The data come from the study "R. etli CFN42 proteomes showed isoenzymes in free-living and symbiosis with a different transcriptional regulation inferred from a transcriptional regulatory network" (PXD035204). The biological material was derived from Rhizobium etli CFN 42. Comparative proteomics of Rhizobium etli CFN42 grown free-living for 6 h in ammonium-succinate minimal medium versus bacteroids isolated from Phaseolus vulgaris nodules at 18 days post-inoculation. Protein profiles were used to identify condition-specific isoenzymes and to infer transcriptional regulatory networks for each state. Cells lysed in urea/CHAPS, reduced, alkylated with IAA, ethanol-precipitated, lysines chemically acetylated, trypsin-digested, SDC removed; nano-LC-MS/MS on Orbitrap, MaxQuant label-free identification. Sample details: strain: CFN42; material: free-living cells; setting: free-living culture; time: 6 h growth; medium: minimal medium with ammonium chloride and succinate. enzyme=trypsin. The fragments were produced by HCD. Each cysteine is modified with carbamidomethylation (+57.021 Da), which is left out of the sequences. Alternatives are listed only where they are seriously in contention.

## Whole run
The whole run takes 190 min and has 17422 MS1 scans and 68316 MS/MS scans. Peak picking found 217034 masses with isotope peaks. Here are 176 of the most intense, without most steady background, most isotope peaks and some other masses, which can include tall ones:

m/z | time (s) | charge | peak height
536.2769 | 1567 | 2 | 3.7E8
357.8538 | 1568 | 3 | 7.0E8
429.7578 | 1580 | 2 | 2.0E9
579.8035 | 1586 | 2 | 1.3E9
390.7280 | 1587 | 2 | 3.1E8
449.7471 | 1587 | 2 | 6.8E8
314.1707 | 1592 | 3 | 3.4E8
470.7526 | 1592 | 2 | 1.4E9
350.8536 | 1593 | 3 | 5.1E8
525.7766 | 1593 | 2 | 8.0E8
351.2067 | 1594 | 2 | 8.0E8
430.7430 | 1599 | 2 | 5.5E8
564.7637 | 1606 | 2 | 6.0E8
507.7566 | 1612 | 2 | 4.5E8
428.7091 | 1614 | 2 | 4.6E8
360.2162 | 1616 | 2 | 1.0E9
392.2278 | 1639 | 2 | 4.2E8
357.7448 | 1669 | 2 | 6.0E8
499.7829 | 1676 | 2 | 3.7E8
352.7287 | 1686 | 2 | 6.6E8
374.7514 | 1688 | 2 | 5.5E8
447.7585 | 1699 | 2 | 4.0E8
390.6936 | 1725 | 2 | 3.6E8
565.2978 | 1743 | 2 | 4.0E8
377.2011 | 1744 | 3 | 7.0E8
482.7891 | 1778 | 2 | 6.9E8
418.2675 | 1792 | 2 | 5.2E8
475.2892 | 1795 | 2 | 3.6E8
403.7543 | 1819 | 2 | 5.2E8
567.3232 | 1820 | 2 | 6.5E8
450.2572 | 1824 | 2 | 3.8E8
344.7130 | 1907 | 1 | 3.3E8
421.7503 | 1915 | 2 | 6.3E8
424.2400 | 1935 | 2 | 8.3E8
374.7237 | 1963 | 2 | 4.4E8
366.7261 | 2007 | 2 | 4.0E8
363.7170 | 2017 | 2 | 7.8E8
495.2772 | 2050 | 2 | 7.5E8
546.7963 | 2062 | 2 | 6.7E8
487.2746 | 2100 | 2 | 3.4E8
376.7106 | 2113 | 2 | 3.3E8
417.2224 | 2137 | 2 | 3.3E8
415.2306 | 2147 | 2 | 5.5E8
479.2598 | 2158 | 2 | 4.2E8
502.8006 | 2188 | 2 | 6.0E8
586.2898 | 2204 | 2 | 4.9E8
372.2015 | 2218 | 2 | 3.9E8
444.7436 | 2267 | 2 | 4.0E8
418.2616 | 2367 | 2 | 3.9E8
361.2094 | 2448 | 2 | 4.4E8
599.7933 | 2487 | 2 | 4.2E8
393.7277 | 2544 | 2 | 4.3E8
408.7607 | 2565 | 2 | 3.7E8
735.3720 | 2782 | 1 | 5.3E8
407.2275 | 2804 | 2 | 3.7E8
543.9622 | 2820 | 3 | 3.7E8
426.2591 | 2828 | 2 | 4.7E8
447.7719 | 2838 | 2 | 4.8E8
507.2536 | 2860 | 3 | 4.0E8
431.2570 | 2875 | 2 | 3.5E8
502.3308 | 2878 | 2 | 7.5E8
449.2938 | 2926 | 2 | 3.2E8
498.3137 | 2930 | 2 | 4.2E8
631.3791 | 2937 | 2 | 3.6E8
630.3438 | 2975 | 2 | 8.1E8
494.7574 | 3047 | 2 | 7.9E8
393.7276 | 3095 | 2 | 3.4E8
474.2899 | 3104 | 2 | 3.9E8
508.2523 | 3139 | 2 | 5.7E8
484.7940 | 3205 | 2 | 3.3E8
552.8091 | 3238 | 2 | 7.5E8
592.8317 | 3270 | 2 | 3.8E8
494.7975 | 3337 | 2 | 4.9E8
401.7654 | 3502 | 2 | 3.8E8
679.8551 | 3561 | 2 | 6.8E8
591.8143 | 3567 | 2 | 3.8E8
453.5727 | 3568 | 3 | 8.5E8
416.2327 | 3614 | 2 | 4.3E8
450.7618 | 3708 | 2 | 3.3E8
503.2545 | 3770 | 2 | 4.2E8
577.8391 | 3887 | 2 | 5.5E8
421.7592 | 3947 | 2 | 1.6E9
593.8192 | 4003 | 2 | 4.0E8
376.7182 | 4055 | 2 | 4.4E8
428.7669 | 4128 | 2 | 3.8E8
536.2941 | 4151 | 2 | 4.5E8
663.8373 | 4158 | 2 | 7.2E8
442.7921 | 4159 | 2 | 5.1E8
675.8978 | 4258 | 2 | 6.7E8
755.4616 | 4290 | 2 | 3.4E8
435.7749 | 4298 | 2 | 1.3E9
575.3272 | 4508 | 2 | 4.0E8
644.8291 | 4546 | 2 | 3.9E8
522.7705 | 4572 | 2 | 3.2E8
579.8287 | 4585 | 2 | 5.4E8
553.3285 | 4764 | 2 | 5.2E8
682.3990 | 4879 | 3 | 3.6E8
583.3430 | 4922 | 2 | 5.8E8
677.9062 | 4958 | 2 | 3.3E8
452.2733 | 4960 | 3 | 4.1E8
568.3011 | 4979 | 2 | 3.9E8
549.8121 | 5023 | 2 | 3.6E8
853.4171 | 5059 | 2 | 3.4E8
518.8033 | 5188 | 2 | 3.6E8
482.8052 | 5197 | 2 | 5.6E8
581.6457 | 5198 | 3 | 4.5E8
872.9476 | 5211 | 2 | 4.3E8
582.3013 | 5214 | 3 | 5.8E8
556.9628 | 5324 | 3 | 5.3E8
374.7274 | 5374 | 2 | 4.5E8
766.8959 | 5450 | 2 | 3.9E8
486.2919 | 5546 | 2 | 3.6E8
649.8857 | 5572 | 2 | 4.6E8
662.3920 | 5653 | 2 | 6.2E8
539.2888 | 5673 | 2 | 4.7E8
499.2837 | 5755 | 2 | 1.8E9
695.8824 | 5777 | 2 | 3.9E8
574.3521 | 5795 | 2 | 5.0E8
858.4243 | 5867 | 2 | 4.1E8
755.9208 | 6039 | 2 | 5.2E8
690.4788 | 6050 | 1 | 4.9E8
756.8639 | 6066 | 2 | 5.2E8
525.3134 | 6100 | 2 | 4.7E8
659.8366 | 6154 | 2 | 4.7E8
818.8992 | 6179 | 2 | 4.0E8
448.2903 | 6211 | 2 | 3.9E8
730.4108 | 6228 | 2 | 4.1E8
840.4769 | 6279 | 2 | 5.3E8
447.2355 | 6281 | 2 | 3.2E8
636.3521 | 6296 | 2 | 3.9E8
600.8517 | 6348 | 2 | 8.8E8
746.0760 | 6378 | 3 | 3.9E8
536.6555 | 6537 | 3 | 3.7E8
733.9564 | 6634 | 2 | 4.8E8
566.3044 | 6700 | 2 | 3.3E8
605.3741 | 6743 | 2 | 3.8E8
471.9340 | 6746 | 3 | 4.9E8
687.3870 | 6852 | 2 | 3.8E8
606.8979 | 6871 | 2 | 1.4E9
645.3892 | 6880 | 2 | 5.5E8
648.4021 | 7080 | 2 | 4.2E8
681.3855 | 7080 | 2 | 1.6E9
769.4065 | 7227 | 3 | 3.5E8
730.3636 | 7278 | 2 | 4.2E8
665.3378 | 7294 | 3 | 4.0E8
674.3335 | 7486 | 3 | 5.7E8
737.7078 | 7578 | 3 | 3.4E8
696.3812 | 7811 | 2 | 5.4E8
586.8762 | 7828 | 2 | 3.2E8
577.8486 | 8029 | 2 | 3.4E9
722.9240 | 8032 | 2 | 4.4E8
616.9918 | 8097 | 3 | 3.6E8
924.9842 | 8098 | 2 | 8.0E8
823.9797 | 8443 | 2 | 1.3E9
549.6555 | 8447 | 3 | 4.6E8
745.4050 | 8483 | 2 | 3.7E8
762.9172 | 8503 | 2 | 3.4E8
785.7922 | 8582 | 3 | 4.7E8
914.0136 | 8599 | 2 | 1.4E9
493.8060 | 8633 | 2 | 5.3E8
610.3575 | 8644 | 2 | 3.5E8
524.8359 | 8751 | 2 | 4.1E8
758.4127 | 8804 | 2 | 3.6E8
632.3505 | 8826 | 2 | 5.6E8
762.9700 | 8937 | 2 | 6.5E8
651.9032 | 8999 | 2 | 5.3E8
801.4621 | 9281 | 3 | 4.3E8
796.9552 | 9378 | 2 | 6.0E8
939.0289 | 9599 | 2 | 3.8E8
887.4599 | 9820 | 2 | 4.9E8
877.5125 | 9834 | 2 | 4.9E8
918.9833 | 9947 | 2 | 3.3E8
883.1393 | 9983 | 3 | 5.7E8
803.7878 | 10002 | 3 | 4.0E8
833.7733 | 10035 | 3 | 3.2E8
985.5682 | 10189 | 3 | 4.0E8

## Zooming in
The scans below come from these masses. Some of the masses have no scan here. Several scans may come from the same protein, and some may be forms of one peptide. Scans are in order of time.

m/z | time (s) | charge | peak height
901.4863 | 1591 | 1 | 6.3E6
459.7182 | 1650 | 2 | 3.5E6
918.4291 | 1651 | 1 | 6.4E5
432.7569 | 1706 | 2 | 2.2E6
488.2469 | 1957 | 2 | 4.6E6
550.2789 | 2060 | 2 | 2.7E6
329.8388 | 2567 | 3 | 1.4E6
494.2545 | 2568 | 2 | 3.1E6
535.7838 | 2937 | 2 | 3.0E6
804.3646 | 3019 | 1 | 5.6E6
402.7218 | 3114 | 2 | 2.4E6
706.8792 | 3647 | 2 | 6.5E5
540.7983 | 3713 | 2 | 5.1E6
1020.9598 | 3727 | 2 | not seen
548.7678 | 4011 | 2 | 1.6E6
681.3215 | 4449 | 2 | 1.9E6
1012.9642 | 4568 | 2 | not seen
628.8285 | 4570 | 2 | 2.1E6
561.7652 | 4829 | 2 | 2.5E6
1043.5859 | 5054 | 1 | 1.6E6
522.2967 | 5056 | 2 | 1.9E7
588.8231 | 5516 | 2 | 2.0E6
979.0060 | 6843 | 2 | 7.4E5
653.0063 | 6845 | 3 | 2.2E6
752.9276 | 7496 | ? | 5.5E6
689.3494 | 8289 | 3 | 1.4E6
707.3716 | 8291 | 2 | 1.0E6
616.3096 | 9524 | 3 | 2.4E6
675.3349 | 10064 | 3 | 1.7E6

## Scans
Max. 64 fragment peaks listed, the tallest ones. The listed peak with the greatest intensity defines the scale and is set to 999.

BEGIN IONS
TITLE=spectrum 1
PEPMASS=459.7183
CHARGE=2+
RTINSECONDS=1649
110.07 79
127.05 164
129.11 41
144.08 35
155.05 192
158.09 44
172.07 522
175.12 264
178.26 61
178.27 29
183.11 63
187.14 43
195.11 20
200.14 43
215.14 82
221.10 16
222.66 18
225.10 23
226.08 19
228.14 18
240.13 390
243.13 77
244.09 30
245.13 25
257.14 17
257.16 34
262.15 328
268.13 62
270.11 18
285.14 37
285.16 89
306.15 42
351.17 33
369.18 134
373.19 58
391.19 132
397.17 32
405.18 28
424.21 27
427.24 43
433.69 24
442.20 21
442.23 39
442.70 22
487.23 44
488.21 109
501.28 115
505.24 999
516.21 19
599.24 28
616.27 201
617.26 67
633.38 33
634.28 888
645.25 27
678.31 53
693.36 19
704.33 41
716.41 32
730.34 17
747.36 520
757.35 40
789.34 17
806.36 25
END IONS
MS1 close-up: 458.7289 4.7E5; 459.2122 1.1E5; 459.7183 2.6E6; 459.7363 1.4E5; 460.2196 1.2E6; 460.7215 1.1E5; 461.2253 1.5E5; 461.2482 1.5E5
Top hit: GNLENESR (high)
Protein: histidine kinase (RHE_CH00030, Q2KE73)
Matched peaks: y4 at 505.24, y5 at 634.28, b2 at 172.07, y6 at 747.36, y2 at 262.15, y1 at 175.12, y5-18 at 616.27, b2-17 at 155.05, y3 at 391.19, y4-17 at 488.21, b3 at 285.16, internal LE-28 at 215.14, internal LE at 243.13, y5-17 at 617.26, b3-17 at 268.13, y3-18 at 373.19, y4-18 at 487.23, y1-17 at 158.09, internal NL-28 at 200.14, a2 at 144.08, a3 at 257.16, b4-17 at 397.17, internal EN at 244.09, y2-17 at 245.13, internal EN-18 at 226.08, internal NL at 228.14, y6-17 at 730.34

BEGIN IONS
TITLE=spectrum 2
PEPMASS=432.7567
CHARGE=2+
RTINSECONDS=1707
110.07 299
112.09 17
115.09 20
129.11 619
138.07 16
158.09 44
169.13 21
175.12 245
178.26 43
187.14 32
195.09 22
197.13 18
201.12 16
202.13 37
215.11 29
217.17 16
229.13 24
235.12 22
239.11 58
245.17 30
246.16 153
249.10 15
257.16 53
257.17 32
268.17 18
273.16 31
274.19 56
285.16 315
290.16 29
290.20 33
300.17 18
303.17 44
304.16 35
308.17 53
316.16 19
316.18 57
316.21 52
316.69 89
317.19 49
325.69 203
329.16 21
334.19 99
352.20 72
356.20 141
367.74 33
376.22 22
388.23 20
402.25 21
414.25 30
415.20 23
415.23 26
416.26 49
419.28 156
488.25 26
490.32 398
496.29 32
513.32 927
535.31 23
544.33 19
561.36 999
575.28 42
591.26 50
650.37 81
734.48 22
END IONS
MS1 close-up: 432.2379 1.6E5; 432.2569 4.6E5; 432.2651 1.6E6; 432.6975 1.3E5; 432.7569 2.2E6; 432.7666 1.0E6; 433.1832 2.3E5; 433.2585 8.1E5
Top hit: LTHPVAAR (high)
Protein: Acyltransferase protein (RHE_PB00100, Q2K228)
Matched peaks: y5 at 513.32, imm. H at 110.07, y1 at 175.12, y6^2 at 325.69, y2 at 246.16, b3-18 at 334.19, y6 at 650.37, b3 at 352.20, y5^2 at 257.16, y4 at 416.26, y3 at 317.19, y1-17 at 158.09, y5-17 at 496.29, a2 at 187.14, y2-17 at 229.13, y7^2 at 376.22, b2-18 at 197.13, y3-17 at 300.17, internal PVA at 268.17, imm. R-17 at 112.09

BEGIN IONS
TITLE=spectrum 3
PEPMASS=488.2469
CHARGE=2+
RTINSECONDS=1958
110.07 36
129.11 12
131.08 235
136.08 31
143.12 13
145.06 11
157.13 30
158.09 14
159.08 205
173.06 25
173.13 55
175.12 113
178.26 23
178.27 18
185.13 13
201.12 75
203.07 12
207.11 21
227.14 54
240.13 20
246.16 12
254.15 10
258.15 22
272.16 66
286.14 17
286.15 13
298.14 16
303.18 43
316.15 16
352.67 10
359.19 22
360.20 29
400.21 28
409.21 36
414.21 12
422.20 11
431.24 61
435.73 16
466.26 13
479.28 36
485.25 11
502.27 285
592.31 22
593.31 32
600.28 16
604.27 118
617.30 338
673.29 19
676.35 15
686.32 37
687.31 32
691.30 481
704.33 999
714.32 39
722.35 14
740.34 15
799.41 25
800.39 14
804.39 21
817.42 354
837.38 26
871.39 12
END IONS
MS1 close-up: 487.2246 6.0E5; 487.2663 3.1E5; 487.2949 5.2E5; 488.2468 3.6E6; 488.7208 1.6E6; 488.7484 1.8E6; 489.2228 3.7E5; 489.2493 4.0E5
Top hit: SALSDAQQR (high)
Protein: histidine kinase (RHE_CH00030, Q2KE73)
Matched peaks: y6 at 704.33, y7 at 817.42, y5 at 617.30, y4 at 502.27, a2 at 131.08, b2 at 159.08, y1 at 175.12, internal LS at 201.12, b3 at 272.16, y3 at 431.24, internal LS-28 at 173.13, y2 at 303.18, y6-18 at 686.32, y7^2 at 409.21, y6-17 at 687.31, internal AL-28 at 157.13, y7-18^2 at 400.21, y7-18 at 799.41, b4 at 359.19, y8-18^2 at 435.73, internal LSD at 316.15, internal LSD-18 at 298.14, y5-17 at 600.28, y7-17 at 800.39, y1-17 at 158.09, internal AL at 185.13, y2-17 at 286.15, internal SD at 203.07, y3-17 at 414.21, y4-17 at 485.25, b3-18 at 254.15, y6^2 at 352.67
Probably co-isolated: DGLSDENAR [z=2] - b2 at 173.06, y2 at 246.16, b3 at 286.14, y3 at 360.20, y5 at 604.27, y6 at 691.30, y7 at 804.39

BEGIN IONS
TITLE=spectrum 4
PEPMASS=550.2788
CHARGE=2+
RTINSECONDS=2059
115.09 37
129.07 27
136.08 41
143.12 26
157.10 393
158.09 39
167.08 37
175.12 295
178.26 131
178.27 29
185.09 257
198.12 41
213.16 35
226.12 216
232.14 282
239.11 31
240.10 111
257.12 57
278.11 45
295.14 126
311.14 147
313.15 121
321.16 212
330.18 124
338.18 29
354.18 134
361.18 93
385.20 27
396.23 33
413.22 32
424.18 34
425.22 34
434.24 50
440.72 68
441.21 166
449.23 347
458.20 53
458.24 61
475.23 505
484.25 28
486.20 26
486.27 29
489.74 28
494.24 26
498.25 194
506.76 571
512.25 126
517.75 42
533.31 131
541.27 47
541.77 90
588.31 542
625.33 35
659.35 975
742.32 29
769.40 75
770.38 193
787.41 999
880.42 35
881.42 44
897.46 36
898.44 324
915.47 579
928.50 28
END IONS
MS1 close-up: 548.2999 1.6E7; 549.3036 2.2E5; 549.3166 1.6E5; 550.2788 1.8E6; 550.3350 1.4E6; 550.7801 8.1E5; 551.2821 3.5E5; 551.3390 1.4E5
Top hit: SPQQAINEGR (high)
Protein: histidine kinase (RHE_CH00030, Q2KE73)
Matched peaks: y7 at 787.41, y6 at 659.35, y8 at 915.47, y9^2 at 506.76, y5 at 588.31, y4 at 475.23, a2 at 157.10, y8-18^2 at 449.23, y8-17 at 898.44, y1 at 175.12, y2 at 232.14, b2 at 185.09, internal PQ at 226.12, y9-17^2 at 498.25, y7-17 at 770.38, b4 at 441.21, internal PQQ at 354.18, b5 at 512.25, b3-18 at 295.14, y6^2 at 330.18, b3 at 313.15, y3 at 361.18, precursor-17^2 at 541.77, y7-18 at 769.40, y8^2 at 458.24, internal QQ at 257.12, y4-17 at 458.20, precursor-18^2 at 541.27, internal PQ-28 at 198.12, y1-17 at 158.09, b2-18 at 167.08, y8-18 at 897.46, b6 at 625.33, b4-17 at 424.18, internal PQQA at 425.22, a4 at 413.22, a5 at 484.25, y7-18^2 at 385.20, b5-18 at 494.24

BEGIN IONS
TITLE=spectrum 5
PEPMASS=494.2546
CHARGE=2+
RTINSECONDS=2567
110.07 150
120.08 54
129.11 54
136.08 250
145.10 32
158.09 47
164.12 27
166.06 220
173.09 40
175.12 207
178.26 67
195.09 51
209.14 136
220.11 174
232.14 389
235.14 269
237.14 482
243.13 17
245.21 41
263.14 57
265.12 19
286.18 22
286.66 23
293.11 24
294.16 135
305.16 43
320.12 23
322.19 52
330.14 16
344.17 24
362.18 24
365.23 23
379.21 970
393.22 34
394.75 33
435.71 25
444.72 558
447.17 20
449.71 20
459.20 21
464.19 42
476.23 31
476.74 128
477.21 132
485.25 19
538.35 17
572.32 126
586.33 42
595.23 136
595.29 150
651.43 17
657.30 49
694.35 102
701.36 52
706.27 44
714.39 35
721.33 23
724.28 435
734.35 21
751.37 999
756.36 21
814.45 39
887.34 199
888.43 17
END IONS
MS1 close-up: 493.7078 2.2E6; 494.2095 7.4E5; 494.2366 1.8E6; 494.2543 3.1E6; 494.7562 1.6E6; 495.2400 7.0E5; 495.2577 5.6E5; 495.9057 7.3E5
Top hit: VHGVTFDGR (high)
Protein: Hypothetical conserved protein (RHE_CH02670, Q2K6U5)
Matched peaks: y7 at 751.37, y8^2 at 444.72, b2 at 237.14, y2 at 232.14, y1 at 175.12, y5 at 595.29, imm. H at 110.07, a2 at 209.14, b3 at 294.16, y4-17 at 477.21, y6 at 694.35, imm. F at 120.08, internal HG at 195.09, y1-17 at 158.09, b4 at 393.22, y4-18 at 476.23, y8-18^2 at 435.71, a4 at 365.23, internal FDG at 320.12, y7-17 at 734.35, b7 at 756.36, precursor-18^2 at 485.25, y8 at 888.43, y3-17 at 330.14
Probably co-isolated: VYEMCER [z=2] - b2 at 263.14, y3 at 464.19, y4 at 595.23, y5 at 724.28, y6 at 887.34

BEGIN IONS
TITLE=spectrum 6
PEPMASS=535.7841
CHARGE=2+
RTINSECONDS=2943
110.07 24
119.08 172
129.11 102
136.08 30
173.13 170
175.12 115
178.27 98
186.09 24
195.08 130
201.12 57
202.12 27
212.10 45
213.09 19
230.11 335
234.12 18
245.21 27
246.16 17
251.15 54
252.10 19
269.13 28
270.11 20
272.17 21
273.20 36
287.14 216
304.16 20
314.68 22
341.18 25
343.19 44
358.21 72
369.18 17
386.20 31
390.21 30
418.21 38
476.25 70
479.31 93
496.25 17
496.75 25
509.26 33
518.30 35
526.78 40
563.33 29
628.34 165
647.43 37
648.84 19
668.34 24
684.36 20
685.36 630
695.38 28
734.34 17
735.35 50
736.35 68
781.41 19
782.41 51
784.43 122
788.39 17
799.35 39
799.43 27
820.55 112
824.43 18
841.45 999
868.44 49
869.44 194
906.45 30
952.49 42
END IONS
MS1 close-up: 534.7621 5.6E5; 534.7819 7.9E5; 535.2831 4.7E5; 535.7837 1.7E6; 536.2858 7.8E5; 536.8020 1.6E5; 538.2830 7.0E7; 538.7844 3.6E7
Top hit: TQGVGPLNER (high)
Protein: histidine kinase (RHE_CH00030, Q2KE73)
Matched peaks: y8 at 841.45, y6 at 685.36, b2 at 230.11, b3 at 287.14, y5 at 628.34, y7 at 784.43, y1 at 175.12, a4 at 358.21, y9-18^2 at 476.25, b2-18 at 212.10, y6^2 at 343.19, y9-17 at 952.49, precursor-18^2 at 526.78, y3 at 418.21, b4 at 386.20, b3-18 at 269.13, a2 at 202.12, y6-17 at 668.34, internal QG at 186.09, y5^2 at 314.68, y2 at 304.16, b3-17 at 270.11, b2-17 at 213.09, y8-17 at 824.43, b4-17 at 369.18

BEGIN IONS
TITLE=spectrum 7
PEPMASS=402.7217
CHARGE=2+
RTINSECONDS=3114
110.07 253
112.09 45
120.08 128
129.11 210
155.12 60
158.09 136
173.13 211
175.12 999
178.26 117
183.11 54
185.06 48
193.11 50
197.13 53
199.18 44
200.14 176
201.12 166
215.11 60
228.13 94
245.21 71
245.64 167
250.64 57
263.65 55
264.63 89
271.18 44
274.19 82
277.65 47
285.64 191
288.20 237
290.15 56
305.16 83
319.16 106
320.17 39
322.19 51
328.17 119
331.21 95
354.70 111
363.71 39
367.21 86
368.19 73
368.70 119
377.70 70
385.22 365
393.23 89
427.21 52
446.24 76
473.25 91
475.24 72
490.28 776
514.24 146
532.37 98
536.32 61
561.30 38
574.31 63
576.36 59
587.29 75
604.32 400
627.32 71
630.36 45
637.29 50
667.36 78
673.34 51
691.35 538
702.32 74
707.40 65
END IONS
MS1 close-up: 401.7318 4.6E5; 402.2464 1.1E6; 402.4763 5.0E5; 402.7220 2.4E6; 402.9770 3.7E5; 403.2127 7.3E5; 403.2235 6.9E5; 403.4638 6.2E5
Top hit: LSNPAFR (high)
Protein: histidine kinase (RHE_CH00030, Q2KE73)
Matched peaks: y1 at 175.12, y4 at 490.28, y6 at 691.35, y5 at 604.32, a2 at 173.13, y4^2 at 245.64, b2 at 201.12, y1-17 at 158.09, imm. F at 120.08, y4-17 at 473.25, y3 at 393.23, y2-17 at 305.16, y5-17 at 587.29, b2-18 at 183.11, y2 at 322.19, y6-18 at 673.34, imm. R-17 at 112.09

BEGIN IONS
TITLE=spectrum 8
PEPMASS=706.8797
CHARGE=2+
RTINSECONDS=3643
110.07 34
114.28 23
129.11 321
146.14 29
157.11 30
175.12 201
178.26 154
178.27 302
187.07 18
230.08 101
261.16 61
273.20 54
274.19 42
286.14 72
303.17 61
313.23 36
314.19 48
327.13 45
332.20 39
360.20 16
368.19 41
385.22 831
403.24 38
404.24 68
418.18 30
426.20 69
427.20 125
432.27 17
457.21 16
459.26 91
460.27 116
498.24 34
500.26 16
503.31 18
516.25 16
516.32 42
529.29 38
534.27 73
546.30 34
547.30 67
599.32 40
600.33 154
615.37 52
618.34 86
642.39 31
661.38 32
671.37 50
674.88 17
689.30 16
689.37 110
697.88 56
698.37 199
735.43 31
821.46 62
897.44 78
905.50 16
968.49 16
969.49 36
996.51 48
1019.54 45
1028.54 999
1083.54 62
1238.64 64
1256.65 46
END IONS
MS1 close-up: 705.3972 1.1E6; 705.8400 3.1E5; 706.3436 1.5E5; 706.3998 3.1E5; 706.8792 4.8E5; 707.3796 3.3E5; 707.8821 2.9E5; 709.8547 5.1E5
Top hit: RIDPQTGEVLER (fairly high)
Protein: Hypothetical conserved protein (RHE_CH02670, Q2K6U5)
Matched peaks: y9 at 1028.54, b3 at 385.22, y1 at 175.12, precursor-17^2 at 698.37, b8 at 897.44, internal GEV at 286.14, b11 at 1238.64, precursor-18^2 at 697.88, b9 at 996.51, y11 at 1256.65, y4 at 516.32, b3-17 at 368.19, b10-18^2 at 546.30, y1-18 at 157.11, internal GE at 187.07

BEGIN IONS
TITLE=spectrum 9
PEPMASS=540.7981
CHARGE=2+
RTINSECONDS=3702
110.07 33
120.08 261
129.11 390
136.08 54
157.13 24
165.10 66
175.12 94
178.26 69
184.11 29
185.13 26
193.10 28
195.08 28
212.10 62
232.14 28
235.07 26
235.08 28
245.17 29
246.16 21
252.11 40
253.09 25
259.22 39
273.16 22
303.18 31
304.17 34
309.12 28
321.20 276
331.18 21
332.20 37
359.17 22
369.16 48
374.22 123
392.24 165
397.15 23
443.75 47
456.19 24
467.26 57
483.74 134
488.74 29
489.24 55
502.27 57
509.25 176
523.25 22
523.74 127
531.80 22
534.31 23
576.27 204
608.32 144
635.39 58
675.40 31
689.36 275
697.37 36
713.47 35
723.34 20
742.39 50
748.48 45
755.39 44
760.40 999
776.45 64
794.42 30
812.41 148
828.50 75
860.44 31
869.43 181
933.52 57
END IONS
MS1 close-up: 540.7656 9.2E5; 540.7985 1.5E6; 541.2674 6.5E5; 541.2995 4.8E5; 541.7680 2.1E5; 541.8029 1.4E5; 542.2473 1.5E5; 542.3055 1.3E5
Top hit: no confident match

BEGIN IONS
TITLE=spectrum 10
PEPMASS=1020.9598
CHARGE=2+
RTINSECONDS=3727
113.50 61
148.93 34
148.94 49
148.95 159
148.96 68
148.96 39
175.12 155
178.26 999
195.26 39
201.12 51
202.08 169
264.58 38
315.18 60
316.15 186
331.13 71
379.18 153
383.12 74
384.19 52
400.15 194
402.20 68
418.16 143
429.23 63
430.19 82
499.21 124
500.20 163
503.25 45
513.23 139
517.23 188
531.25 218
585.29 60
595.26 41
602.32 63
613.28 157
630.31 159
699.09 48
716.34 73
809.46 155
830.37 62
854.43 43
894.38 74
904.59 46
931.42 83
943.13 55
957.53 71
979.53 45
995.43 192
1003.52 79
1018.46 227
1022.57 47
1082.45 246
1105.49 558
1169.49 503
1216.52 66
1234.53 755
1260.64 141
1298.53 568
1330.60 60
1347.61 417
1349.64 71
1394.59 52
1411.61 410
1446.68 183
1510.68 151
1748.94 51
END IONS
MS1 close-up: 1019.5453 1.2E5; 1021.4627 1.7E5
Top hit: ISNSEVIESSTNANSEGM(ox)R (high)
Protein: Flagellin (flgLch, Q2KCD9)
Matched peaks: y12-64 at 1234.53, y12 at 1298.53, y11-64 at 1105.49, y11 at 1169.49, y13-64 at 1347.61, y13 at 1411.61, y10 at 1082.45, y10-64 at 1018.46, b5 at 531.25, y9 at 995.43, internal SEV at 316.15, b14 at 1446.68, b6 at 630.31, b6-17 at 613.28, y1 at 175.12, y3 at 379.18, y14 at 1510.68, internal SNSE at 418.16, b5-18 at 513.23, y9-64 at 931.42, internal NSEV at 430.19, y8 at 894.38, y7-64 at 716.34, internal NSE at 331.13, b4 at 402.20, internal SEVI at 429.23, a6 at 602.32, y8-64 at 830.37, y3-64 at 315.18, y13-17 at 1394.59, b4-18 at 384.19, b2 at 201.12, a5 at 503.25, b8-18 at 854.43

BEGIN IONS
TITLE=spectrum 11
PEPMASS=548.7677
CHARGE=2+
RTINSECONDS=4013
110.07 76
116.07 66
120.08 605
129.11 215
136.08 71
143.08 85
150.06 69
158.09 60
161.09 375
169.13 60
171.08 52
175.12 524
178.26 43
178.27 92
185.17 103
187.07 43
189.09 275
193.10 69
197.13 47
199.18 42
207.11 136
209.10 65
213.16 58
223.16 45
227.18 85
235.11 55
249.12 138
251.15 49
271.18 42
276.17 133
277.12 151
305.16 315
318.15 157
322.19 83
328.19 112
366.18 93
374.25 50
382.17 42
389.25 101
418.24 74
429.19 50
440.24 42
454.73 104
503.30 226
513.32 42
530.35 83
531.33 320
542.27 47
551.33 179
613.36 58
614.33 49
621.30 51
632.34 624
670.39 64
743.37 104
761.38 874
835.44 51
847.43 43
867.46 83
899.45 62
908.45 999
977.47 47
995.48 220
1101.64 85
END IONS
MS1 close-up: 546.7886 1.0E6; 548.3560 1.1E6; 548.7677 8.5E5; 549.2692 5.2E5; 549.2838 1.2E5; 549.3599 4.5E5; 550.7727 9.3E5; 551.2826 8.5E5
Top hit: TSFEENLTR (high)
Protein: Probable oxidoreductase protein (RHE_CH00908, Q2KBR7)
Matched peaks: y7 at 908.45, y6 at 761.38, y5 at 632.34, imm. F at 120.08, y1 at 175.12, a2 at 161.09, b2 at 189.09, y4 at 503.30, y8 at 995.48, b3-18 at 318.15, internal FE at 277.12, internal FE-28 at 249.12, internal SF-28 at 207.11, y2 at 276.17, y7^2 at 454.73, y6-18 at 743.37, y3 at 389.25, y1-17 at 158.09, internal SF at 235.11, b2-18 at 171.08, y5-18 at 614.33, y8-18 at 977.47

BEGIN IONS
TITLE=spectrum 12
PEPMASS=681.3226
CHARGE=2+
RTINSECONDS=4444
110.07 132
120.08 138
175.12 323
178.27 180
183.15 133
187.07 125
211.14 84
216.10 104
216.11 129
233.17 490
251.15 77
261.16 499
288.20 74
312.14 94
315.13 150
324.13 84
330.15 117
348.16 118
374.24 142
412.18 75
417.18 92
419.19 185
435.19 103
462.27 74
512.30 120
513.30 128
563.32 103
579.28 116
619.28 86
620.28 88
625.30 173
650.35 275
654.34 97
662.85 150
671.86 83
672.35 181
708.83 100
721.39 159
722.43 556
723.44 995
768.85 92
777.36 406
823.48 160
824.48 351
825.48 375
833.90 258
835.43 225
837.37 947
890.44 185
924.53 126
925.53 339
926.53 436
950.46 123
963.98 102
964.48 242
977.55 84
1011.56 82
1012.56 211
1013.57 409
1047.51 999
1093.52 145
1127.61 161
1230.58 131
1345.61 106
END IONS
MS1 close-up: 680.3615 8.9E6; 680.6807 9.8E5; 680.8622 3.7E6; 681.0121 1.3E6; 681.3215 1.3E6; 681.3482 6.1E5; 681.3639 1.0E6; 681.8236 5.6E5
Top hit: ADQPLPDYASER (fairly high)
Protein: Probable oxidoreductase protein (RHE_CH00908, Q2KBR7)
Matched peaks: y9 at 1047.51, y7 at 837.37, y1 at 175.12, y7^2 at 419.19, y5 at 625.30, b3 at 315.13, b2 at 187.07, y8 at 950.46, y10-18^2 at 579.28, b4 at 412.18

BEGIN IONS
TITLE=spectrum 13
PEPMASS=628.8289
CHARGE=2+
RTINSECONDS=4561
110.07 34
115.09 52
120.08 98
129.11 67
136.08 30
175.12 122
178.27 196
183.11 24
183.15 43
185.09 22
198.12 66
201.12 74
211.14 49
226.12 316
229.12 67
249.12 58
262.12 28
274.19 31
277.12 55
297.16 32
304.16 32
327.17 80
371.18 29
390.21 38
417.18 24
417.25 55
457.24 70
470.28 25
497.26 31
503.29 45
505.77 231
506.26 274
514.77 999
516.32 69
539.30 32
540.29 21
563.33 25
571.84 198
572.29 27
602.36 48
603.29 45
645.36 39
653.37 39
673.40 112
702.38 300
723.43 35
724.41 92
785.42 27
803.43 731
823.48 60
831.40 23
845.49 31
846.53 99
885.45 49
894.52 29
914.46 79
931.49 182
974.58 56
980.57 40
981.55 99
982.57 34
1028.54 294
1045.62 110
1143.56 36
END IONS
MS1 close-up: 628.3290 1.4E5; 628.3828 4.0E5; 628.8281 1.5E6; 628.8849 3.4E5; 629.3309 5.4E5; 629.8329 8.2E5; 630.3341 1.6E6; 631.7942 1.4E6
Relative to scan 8, the neutral mass is about 156.10 Da lighter. Shared peaks include that scan's y1, y4 and y9. Moved by the same mass: that scan's b3 to 229.12 (b2 here).
Top hit: IDPQTGEVLER (high)
Protein: Hypothetical conserved protein (RHE_CH02670, Q2K6U5)
Matched peaks: y9^2 at 514.77, y7 at 803.43, internal PQ at 226.12, y6 at 702.38, y9 at 1028.54, y9-17^2 at 506.26, y9-18^2 at 505.77, y8 at 931.49, y1 at 175.12, internal PQT at 327.17, y8-17 at 914.46, a2 at 201.12, y8-18^2 at 457.24, y4 at 516.32, b2 at 229.12, internal PQ-28 at 198.12, y3 at 417.25, y5 at 645.36, y10 at 1143.56, y2 at 304.16, y7-18 at 785.42, y10^2 at 572.29

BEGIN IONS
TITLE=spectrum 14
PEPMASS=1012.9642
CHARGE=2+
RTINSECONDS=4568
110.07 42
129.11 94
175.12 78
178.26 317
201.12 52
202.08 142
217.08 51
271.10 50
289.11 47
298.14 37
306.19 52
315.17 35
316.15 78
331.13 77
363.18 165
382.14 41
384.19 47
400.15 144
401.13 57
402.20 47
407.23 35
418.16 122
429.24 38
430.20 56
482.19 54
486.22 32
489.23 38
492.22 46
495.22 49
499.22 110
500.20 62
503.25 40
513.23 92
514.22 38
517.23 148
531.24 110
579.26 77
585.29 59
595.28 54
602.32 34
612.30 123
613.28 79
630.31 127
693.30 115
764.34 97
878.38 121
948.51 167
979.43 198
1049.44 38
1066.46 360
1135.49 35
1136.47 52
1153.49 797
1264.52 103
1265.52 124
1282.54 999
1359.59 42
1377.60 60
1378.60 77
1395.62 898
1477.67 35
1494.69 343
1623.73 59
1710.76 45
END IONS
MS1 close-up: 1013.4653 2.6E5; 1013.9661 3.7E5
Against scan 10, the neutral mass is about 15.99 Da lighter. The peaks in common include scan 10's b2, b4, b5, b6 and y1. Shifted by that mass: that scan's y3 to 363.18, y8 to 878.38, y9 to 979.43, y10 to 1066.46, y11 to 1153.49.
Top hit: ISNSEVIESSTNANSEGMR (high)
Protein: Flagellin (flgLch, Q2KCD9)
Matched peaks: y12 at 1282.54, y13 at 1395.62, y11 at 1153.49, y10 at 1066.46, y14 at 1494.69, y9 at 979.43, y3 at 363.18, internal SN at 202.08, b6 at 630.31, y12-17 at 1265.52, b6-18 at 612.30, internal SNSE at 418.16, y8 at 878.38, y6 at 693.30, b5 at 531.24, y12-18 at 1264.52, y7 at 764.34, b5-18 at 513.23, b6-17 at 613.28, y1 at 175.12, internal SEV at 316.15, y13-17 at 1378.60, internal NSE at 331.13, y5 at 579.26, y13-18 at 1377.60, y15 at 1623.73, internal NSEV at 430.20, b2 at 201.12, y11-17 at 1136.47, internal SE at 217.08, internal SNS-18 at 271.10, b4 at 402.20, b4-18 at 384.19, internal SNS at 289.11, y4 at 492.22, y16 at 1710.76, a5 at 503.25, b5-17 at 514.22, internal SEVI at 429.24, b3-17 at 298.14, y14-17 at 1477.67, y11-18 at 1135.49, b3 at 315.17, a6 at 602.32

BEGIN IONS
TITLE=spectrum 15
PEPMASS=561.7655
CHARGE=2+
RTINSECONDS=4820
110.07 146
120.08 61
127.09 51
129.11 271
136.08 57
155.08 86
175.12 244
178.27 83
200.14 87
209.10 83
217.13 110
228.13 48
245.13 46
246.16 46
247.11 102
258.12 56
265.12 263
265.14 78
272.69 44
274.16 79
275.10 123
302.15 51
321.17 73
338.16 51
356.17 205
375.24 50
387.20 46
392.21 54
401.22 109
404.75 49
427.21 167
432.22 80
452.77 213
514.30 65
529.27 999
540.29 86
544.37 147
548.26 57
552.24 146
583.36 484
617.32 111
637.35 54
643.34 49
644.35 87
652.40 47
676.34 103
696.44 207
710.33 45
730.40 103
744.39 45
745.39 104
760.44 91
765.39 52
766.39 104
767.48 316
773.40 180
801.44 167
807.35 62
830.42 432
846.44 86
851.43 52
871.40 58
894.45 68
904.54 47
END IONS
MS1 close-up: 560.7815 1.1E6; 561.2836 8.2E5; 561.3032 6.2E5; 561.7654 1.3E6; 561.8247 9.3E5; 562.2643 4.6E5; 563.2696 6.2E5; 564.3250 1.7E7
Top hit: EYGPFPGAER (high)
Protein: Hypothetical conserved protein (RHE_CH02670, Q2K6U5)
Matched peaks: y5 at 529.27, y8 at 830.42, a2 at 265.12, y1 at 175.12, y7 at 773.40, b2-18 at 275.10, y6 at 676.34, y4 at 432.22, y5^2 at 265.14, imm. F at 120.08, imm. Y at 136.08, internal GPF at 302.15, y7^2 at 387.20
Probably co-isolated: AFHALPPLTR [z=2] - b3 at 356.17, b4 at 427.21, b5 at 540.29, y5 at 583.36, b6 at 637.35, y6 at 696.44, y7 at 767.48, y8 at 904.54

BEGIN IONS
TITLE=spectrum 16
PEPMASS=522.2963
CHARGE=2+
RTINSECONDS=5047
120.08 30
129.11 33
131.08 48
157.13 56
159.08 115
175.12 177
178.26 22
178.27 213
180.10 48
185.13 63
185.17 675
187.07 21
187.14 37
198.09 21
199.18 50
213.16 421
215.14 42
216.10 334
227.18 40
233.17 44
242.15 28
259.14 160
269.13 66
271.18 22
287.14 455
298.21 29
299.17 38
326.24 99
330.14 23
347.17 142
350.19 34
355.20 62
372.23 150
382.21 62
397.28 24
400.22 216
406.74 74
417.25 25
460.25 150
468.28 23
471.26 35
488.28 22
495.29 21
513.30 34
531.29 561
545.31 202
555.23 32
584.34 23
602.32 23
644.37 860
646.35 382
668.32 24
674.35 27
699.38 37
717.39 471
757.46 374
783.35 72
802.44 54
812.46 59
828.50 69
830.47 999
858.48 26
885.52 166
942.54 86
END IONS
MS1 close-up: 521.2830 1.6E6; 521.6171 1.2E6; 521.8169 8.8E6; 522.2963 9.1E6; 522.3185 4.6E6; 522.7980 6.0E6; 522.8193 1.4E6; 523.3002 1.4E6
Top hit: TGGAIIAIGDR (high)
Protein: Hypothetical conserved protein (RHE_CH03552, Q2K4C8)
Matched peaks: y6 at 644.37, y5 at 531.29, b4 at 287.14, y7 at 757.46, b3 at 216.10, b5 at 400.22, y1 at 175.12, y9 at 885.52, a4 at 259.14, y4 at 460.25, a5 at 372.23, y3 at 347.17, b2 at 159.08, y10 at 942.54, y8 at 828.50, b4-18 at 269.13, internal AI at 185.13, b5-18 at 382.21, internal AI-28 at 157.13, internal II-28 at 199.18, a2 at 131.08, internal II at 227.18, internal GGAI at 299.17, b6 at 513.30, internal AII at 298.21, internal GAI at 242.15, b7 at 584.34, y3-17 at 330.14, b3-18 at 198.09, b6-18 at 495.29

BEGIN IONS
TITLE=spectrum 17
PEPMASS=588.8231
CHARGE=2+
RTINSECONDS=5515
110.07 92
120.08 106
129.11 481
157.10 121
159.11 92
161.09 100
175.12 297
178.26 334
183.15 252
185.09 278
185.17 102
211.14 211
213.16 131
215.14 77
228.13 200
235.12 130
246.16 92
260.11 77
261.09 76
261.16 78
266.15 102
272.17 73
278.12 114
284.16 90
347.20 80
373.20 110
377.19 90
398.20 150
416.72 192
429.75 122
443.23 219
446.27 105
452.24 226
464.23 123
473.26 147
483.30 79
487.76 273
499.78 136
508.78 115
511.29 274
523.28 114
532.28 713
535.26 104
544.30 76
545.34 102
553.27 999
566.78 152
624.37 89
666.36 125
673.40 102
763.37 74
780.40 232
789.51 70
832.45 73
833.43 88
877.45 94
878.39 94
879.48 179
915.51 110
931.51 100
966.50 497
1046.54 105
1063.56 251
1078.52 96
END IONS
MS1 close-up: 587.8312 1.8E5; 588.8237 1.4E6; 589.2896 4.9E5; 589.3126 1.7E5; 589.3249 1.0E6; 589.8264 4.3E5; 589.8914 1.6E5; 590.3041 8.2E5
Top hit: IPSVNIPHSAAA (high)
Protein: histidine kinase (RHE_CH00030, Q2KE73)
Matched peaks: y6 at 553.27, y11^2 at 532.28, y10 at 966.50, internal PS at 185.09, b5 at 511.29, a2 at 183.15, y11 at 1063.56, y8 at 780.40, b2 at 211.14, internal NI at 228.13, y9 at 879.48, internal PSVN at 398.20, b9^2 at 473.26, b10-18^2 at 499.78, internal PH at 235.12, y7 at 666.36, internal PHSAA at 464.23, b8^2 at 429.75, internal PS-28 at 157.10, b10^2 at 508.78, y11-18^2 at 523.28, y11-17 at 1046.54, y6-18 at 535.26, internal PSV-18 at 266.15, y2 at 161.09, imm. H at 110.07, internal PSV at 284.16, b6 at 624.37, a5 at 483.30, b11^2 at 544.30, y8-17 at 763.37

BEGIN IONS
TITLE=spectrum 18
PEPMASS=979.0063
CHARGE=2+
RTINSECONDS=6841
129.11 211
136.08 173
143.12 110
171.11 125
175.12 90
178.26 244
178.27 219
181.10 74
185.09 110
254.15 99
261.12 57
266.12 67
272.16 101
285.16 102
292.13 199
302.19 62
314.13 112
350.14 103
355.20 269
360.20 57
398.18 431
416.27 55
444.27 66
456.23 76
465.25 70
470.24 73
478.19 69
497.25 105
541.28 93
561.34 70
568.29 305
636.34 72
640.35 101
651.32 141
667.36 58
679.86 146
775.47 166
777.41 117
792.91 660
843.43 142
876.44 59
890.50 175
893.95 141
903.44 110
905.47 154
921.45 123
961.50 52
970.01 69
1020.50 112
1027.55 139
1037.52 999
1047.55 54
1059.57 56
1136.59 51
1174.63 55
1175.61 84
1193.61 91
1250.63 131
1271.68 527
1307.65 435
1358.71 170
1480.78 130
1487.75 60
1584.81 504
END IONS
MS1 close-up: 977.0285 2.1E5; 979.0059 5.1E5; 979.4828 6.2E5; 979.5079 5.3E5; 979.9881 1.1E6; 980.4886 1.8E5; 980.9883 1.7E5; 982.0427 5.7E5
Top hit: AVTTPESPFHDTISTVVR (high)
Protein: histidine kinase (RHE_CH00030, Q2KE73)
Matched peaks: y14^2 at 792.91, y11 at 1271.68, y14 at 1584.81, b4-18 at 355.20, y8 at 890.50, y12 at 1358.71, y7 at 775.47, y12^2 at 679.86, y15^2 at 843.43, y16^2 at 893.95, y9 at 1027.55, b2 at 171.11, internal PES at 314.13, a2 at 143.12, b3 at 272.16, b3-18 at 254.15, y1 at 175.12, y11^2 at 636.34, y5 at 561.34, precursor-18^2 at 970.01, y13 at 1487.75, y10 at 1174.63

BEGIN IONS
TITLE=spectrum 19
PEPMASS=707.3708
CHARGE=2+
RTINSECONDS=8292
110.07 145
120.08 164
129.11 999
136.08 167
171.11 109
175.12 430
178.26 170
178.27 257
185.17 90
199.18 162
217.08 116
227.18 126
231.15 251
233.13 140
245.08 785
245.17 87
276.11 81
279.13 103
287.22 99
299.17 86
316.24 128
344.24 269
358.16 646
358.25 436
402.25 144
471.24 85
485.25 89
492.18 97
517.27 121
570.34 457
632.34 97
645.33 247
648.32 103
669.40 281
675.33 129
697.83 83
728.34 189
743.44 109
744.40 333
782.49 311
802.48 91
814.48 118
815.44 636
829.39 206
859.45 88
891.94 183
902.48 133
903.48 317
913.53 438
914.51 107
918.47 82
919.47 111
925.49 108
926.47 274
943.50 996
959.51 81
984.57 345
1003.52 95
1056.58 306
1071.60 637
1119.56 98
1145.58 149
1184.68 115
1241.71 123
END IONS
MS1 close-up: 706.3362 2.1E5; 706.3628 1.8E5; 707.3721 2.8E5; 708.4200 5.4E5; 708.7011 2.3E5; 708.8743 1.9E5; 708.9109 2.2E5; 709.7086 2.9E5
Top hit: DELIQAVQDNLR (high)
Protein: Probable oxidoreductase protein, aldo-keto aldolase family (RHE_PC00204, Q2K1P9)
Matched peaks: y8 at 943.50, b2 at 245.08, b3 at 358.16, y7 at 815.44, y1 at 175.12, y6 at 744.40, y9 at 1056.58, y8-17 at 926.47, y5 at 645.33, y3 at 402.25, y4 at 517.27, a2 at 217.08, y8-18 at 925.49, internal QAV at 299.17, b4 at 471.24

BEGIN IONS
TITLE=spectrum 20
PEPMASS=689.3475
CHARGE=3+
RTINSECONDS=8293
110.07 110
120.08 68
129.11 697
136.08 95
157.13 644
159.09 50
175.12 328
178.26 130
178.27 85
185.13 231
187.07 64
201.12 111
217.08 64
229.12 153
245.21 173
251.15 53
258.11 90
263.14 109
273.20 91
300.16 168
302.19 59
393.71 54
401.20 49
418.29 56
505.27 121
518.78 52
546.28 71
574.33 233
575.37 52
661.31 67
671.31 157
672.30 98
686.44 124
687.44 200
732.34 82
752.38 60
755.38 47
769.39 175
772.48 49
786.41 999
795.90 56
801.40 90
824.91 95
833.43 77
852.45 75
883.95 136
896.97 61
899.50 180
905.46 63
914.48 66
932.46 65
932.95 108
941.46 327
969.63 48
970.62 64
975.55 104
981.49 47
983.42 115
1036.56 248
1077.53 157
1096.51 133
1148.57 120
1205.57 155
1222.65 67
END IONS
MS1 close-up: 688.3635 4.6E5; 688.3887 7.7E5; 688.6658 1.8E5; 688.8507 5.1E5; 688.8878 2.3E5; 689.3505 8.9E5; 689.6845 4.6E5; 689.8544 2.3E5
Top hit: ALDTQSDLWHLPN(deam)GQTLR (high)
Protein: histidine kinase (RHE_CH00030, Q2KE73)
Matched peaks: y7 at 786.41, a2 at 157.13, y1 at 175.12, y16^2 at 941.46, y9 at 1036.56, y5 at 574.33, b2 at 185.13, y8 at 899.50, y13^2 at 769.39, b3 at 300.16, internal LD at 229.12, y15^2 at 883.95, internal LD-28 at 201.12, imm. H at 110.07, y16-17^2 at 932.95, y14-17^2 at 824.91, y14^2 at 833.43, y10 at 1222.65, y16-18^2 at 932.46, internal DT at 217.08, y7^2 at 393.71, internal HL at 251.15, y9^2 at 518.78, imm. W at 159.09, b4 at 401.20

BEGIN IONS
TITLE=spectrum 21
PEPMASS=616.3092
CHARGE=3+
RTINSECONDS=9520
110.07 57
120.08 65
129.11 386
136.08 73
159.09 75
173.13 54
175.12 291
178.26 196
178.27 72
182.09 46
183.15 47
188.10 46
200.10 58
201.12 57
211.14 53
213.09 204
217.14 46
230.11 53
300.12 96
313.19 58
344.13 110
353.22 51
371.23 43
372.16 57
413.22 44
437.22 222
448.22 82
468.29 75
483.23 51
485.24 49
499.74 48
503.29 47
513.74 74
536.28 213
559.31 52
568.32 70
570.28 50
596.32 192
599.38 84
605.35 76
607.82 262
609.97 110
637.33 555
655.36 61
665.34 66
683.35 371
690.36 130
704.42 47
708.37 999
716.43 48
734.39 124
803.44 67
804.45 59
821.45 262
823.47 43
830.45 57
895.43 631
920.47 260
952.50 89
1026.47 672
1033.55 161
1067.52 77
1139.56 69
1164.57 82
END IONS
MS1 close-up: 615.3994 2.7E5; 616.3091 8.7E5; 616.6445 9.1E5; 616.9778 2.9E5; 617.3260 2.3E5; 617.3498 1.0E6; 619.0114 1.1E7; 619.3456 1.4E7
Top hit: DRGPGISPDMIATVFDR (high)
Protein: histidine kinase (RHE_CH00030, Q2KE73)
Matched peaks: y6 at 708.37, b10 at 1026.47, b9 at 895.43, y5 at 637.33, b7 at 683.35, y1 at 175.12, y7 at 821.45, y3 at 437.22, y4 at 536.28, internal PD at 213.09, b6 at 596.32, y6-18 at 690.36, internal PDM at 344.13, internal SPD at 300.12, y8 at 952.50, y10 at 1164.57, b9^2 at 448.22, y9 at 1067.52, b10^2 at 513.74, a6 at 568.32, b11 at 1139.56, y7-18 at 803.44, b7-18 at 665.34, imm. F at 120.08, a7 at 655.36, internal IS at 201.12, internal IS-28 at 173.13, b5 at 483.23, b11^2 at 570.28

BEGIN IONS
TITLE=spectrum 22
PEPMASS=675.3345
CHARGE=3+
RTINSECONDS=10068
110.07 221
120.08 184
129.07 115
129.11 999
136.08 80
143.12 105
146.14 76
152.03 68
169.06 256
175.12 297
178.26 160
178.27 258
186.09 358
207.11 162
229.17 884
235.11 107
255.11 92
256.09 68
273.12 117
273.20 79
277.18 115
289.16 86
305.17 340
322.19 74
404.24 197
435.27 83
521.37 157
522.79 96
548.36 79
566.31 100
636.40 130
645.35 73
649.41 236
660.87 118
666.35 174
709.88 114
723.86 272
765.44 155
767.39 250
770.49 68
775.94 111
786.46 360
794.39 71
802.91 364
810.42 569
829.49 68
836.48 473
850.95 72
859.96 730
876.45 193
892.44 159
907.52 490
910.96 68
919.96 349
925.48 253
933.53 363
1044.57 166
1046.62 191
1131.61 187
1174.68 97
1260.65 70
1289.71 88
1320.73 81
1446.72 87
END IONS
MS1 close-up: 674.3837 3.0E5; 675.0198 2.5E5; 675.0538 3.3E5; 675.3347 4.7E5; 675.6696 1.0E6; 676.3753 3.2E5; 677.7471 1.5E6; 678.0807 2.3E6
Top hit: GQSFADEDQLFHTLLFR (high)
Protein: Probable transcriptional regulator protein (RHE_CH00610, Q2KCL0)
Matched peaks: y13^2 at 802.91, y7 at 933.53, y6 at 786.46, b2 at 186.09, y15^2 at 919.96, y1 at 175.12, b2-17 at 169.06, y12^2 at 767.39, y5 at 649.41, imm. H at 110.07, y14^2 at 876.45, y8 at 1046.62, imm. F at 120.08, b3 at 273.12, y11^2 at 709.88, y9 at 1174.68, b3-18 at 255.11, y10 at 1289.71, y3 at 435.27, y4 at 548.36, y2 at 322.19, y10^2 at 645.35, y13-17^2 at 794.39, y15-18^2 at 910.96, b3-17 at 256.09

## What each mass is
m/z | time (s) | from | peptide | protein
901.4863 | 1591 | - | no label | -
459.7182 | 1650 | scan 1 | GNLENESR | histidine kinase (Q2KE73)
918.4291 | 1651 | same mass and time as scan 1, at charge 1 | GNLENESR | histidine kinase (Q2KE73)
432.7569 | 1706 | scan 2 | LTHPVAAR | Acyltransferase protein (Q2K228)
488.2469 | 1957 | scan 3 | SALSDAQQR | histidine kinase (Q2KE73)
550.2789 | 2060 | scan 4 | SPQQAINEGR | histidine kinase (Q2KE73)
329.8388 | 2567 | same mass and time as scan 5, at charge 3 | VHGVTFDGR | Hypothetical conserved protein (Q2K6U5)
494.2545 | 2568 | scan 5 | VHGVTFDGR | Hypothetical conserved protein (Q2K6U5)
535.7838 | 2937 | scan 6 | TQGVGPLNER | histidine kinase (Q2KE73)
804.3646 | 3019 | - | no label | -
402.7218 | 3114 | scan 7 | LSNPAFR | histidine kinase (Q2KE73)
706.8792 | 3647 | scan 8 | RIDPQTGEVLER | Hypothetical conserved protein (Q2K6U5)
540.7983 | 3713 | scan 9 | no label | -
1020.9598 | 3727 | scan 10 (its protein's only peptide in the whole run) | ISNSEVIESSTNANSEGM(ox)R | flgLch (rests on one peptide)
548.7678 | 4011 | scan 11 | TSFEENLTR | Probable oxidoreductase protein (Q2KBR7)
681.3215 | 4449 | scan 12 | ADQPLPDYASER | Probable oxidoreductase protein (Q2KBR7)
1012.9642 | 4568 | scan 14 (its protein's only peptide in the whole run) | ISNSEVIESSTNANSEGMR | flgLch (rests on one peptide)
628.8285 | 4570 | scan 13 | IDPQTGEVLER | Hypothetical conserved protein (Q2K6U5)
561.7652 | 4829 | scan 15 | EYGPFPGAER | Hypothetical conserved protein (Q2K6U5)
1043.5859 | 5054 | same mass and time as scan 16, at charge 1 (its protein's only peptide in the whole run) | TGGAIIAIGDR | Hypothetical conserved protein (Q2K4C8) (rests on one peptide)
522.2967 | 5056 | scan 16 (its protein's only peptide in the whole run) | TGGAIIAIGDR | Hypothetical conserved protein (Q2K4C8) (rests on one peptide)
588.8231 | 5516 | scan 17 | IPSVNIPHSAAA | histidine kinase (Q2KE73)
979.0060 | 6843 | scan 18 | AVTTPESPFHDTISTVVR | histidine kinase (Q2KE73)
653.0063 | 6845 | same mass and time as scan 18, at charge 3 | AVTTPESPFHDTISTVVR | histidine kinase (Q2KE73)
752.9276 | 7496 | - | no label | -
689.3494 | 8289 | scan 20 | ALDTQSDLWHLPN(deam)GQTLR | histidine kinase (Q2KE73)
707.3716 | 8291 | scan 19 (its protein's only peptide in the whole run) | DELIQAVQDNLR | Probable oxidoreductase protein, aldo-keto aldolase family (Q2K1P9) (rests on one peptide)
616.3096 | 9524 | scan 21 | DRGPGISPDMIATVFDR | histidine kinase (Q2KE73)
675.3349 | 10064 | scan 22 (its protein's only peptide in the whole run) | GQSFADEDQLFHTLLFR | Probable transcriptional regulator protein (Q2KCL0) (rests on one peptide)

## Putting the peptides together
- Scans 1, 3, 4, 6, 7, 17, 18, 20 and 21: 9 peptides of histidine kinase (RHE_CH00030, Q2KE73). These scans cover residues 109-116, 120-128, 288-297, 310-327, 444-461, 518-524, 656-665, 785-801 and 848-859 of its 860 residues.
- Scans 5, 8, 13 and 15: 4 peptides of Hypothetical conserved protein (RHE_CH02670, Q2K6U5). These scans cover residues 11-29 and 162-173 of its 209 residues.
- Scans 11 and 12: 2 peptides of Probable oxidoreductase protein (RHE_CH00908, Q2KBR7). These scans cover residues 180-200 of its 272 residues.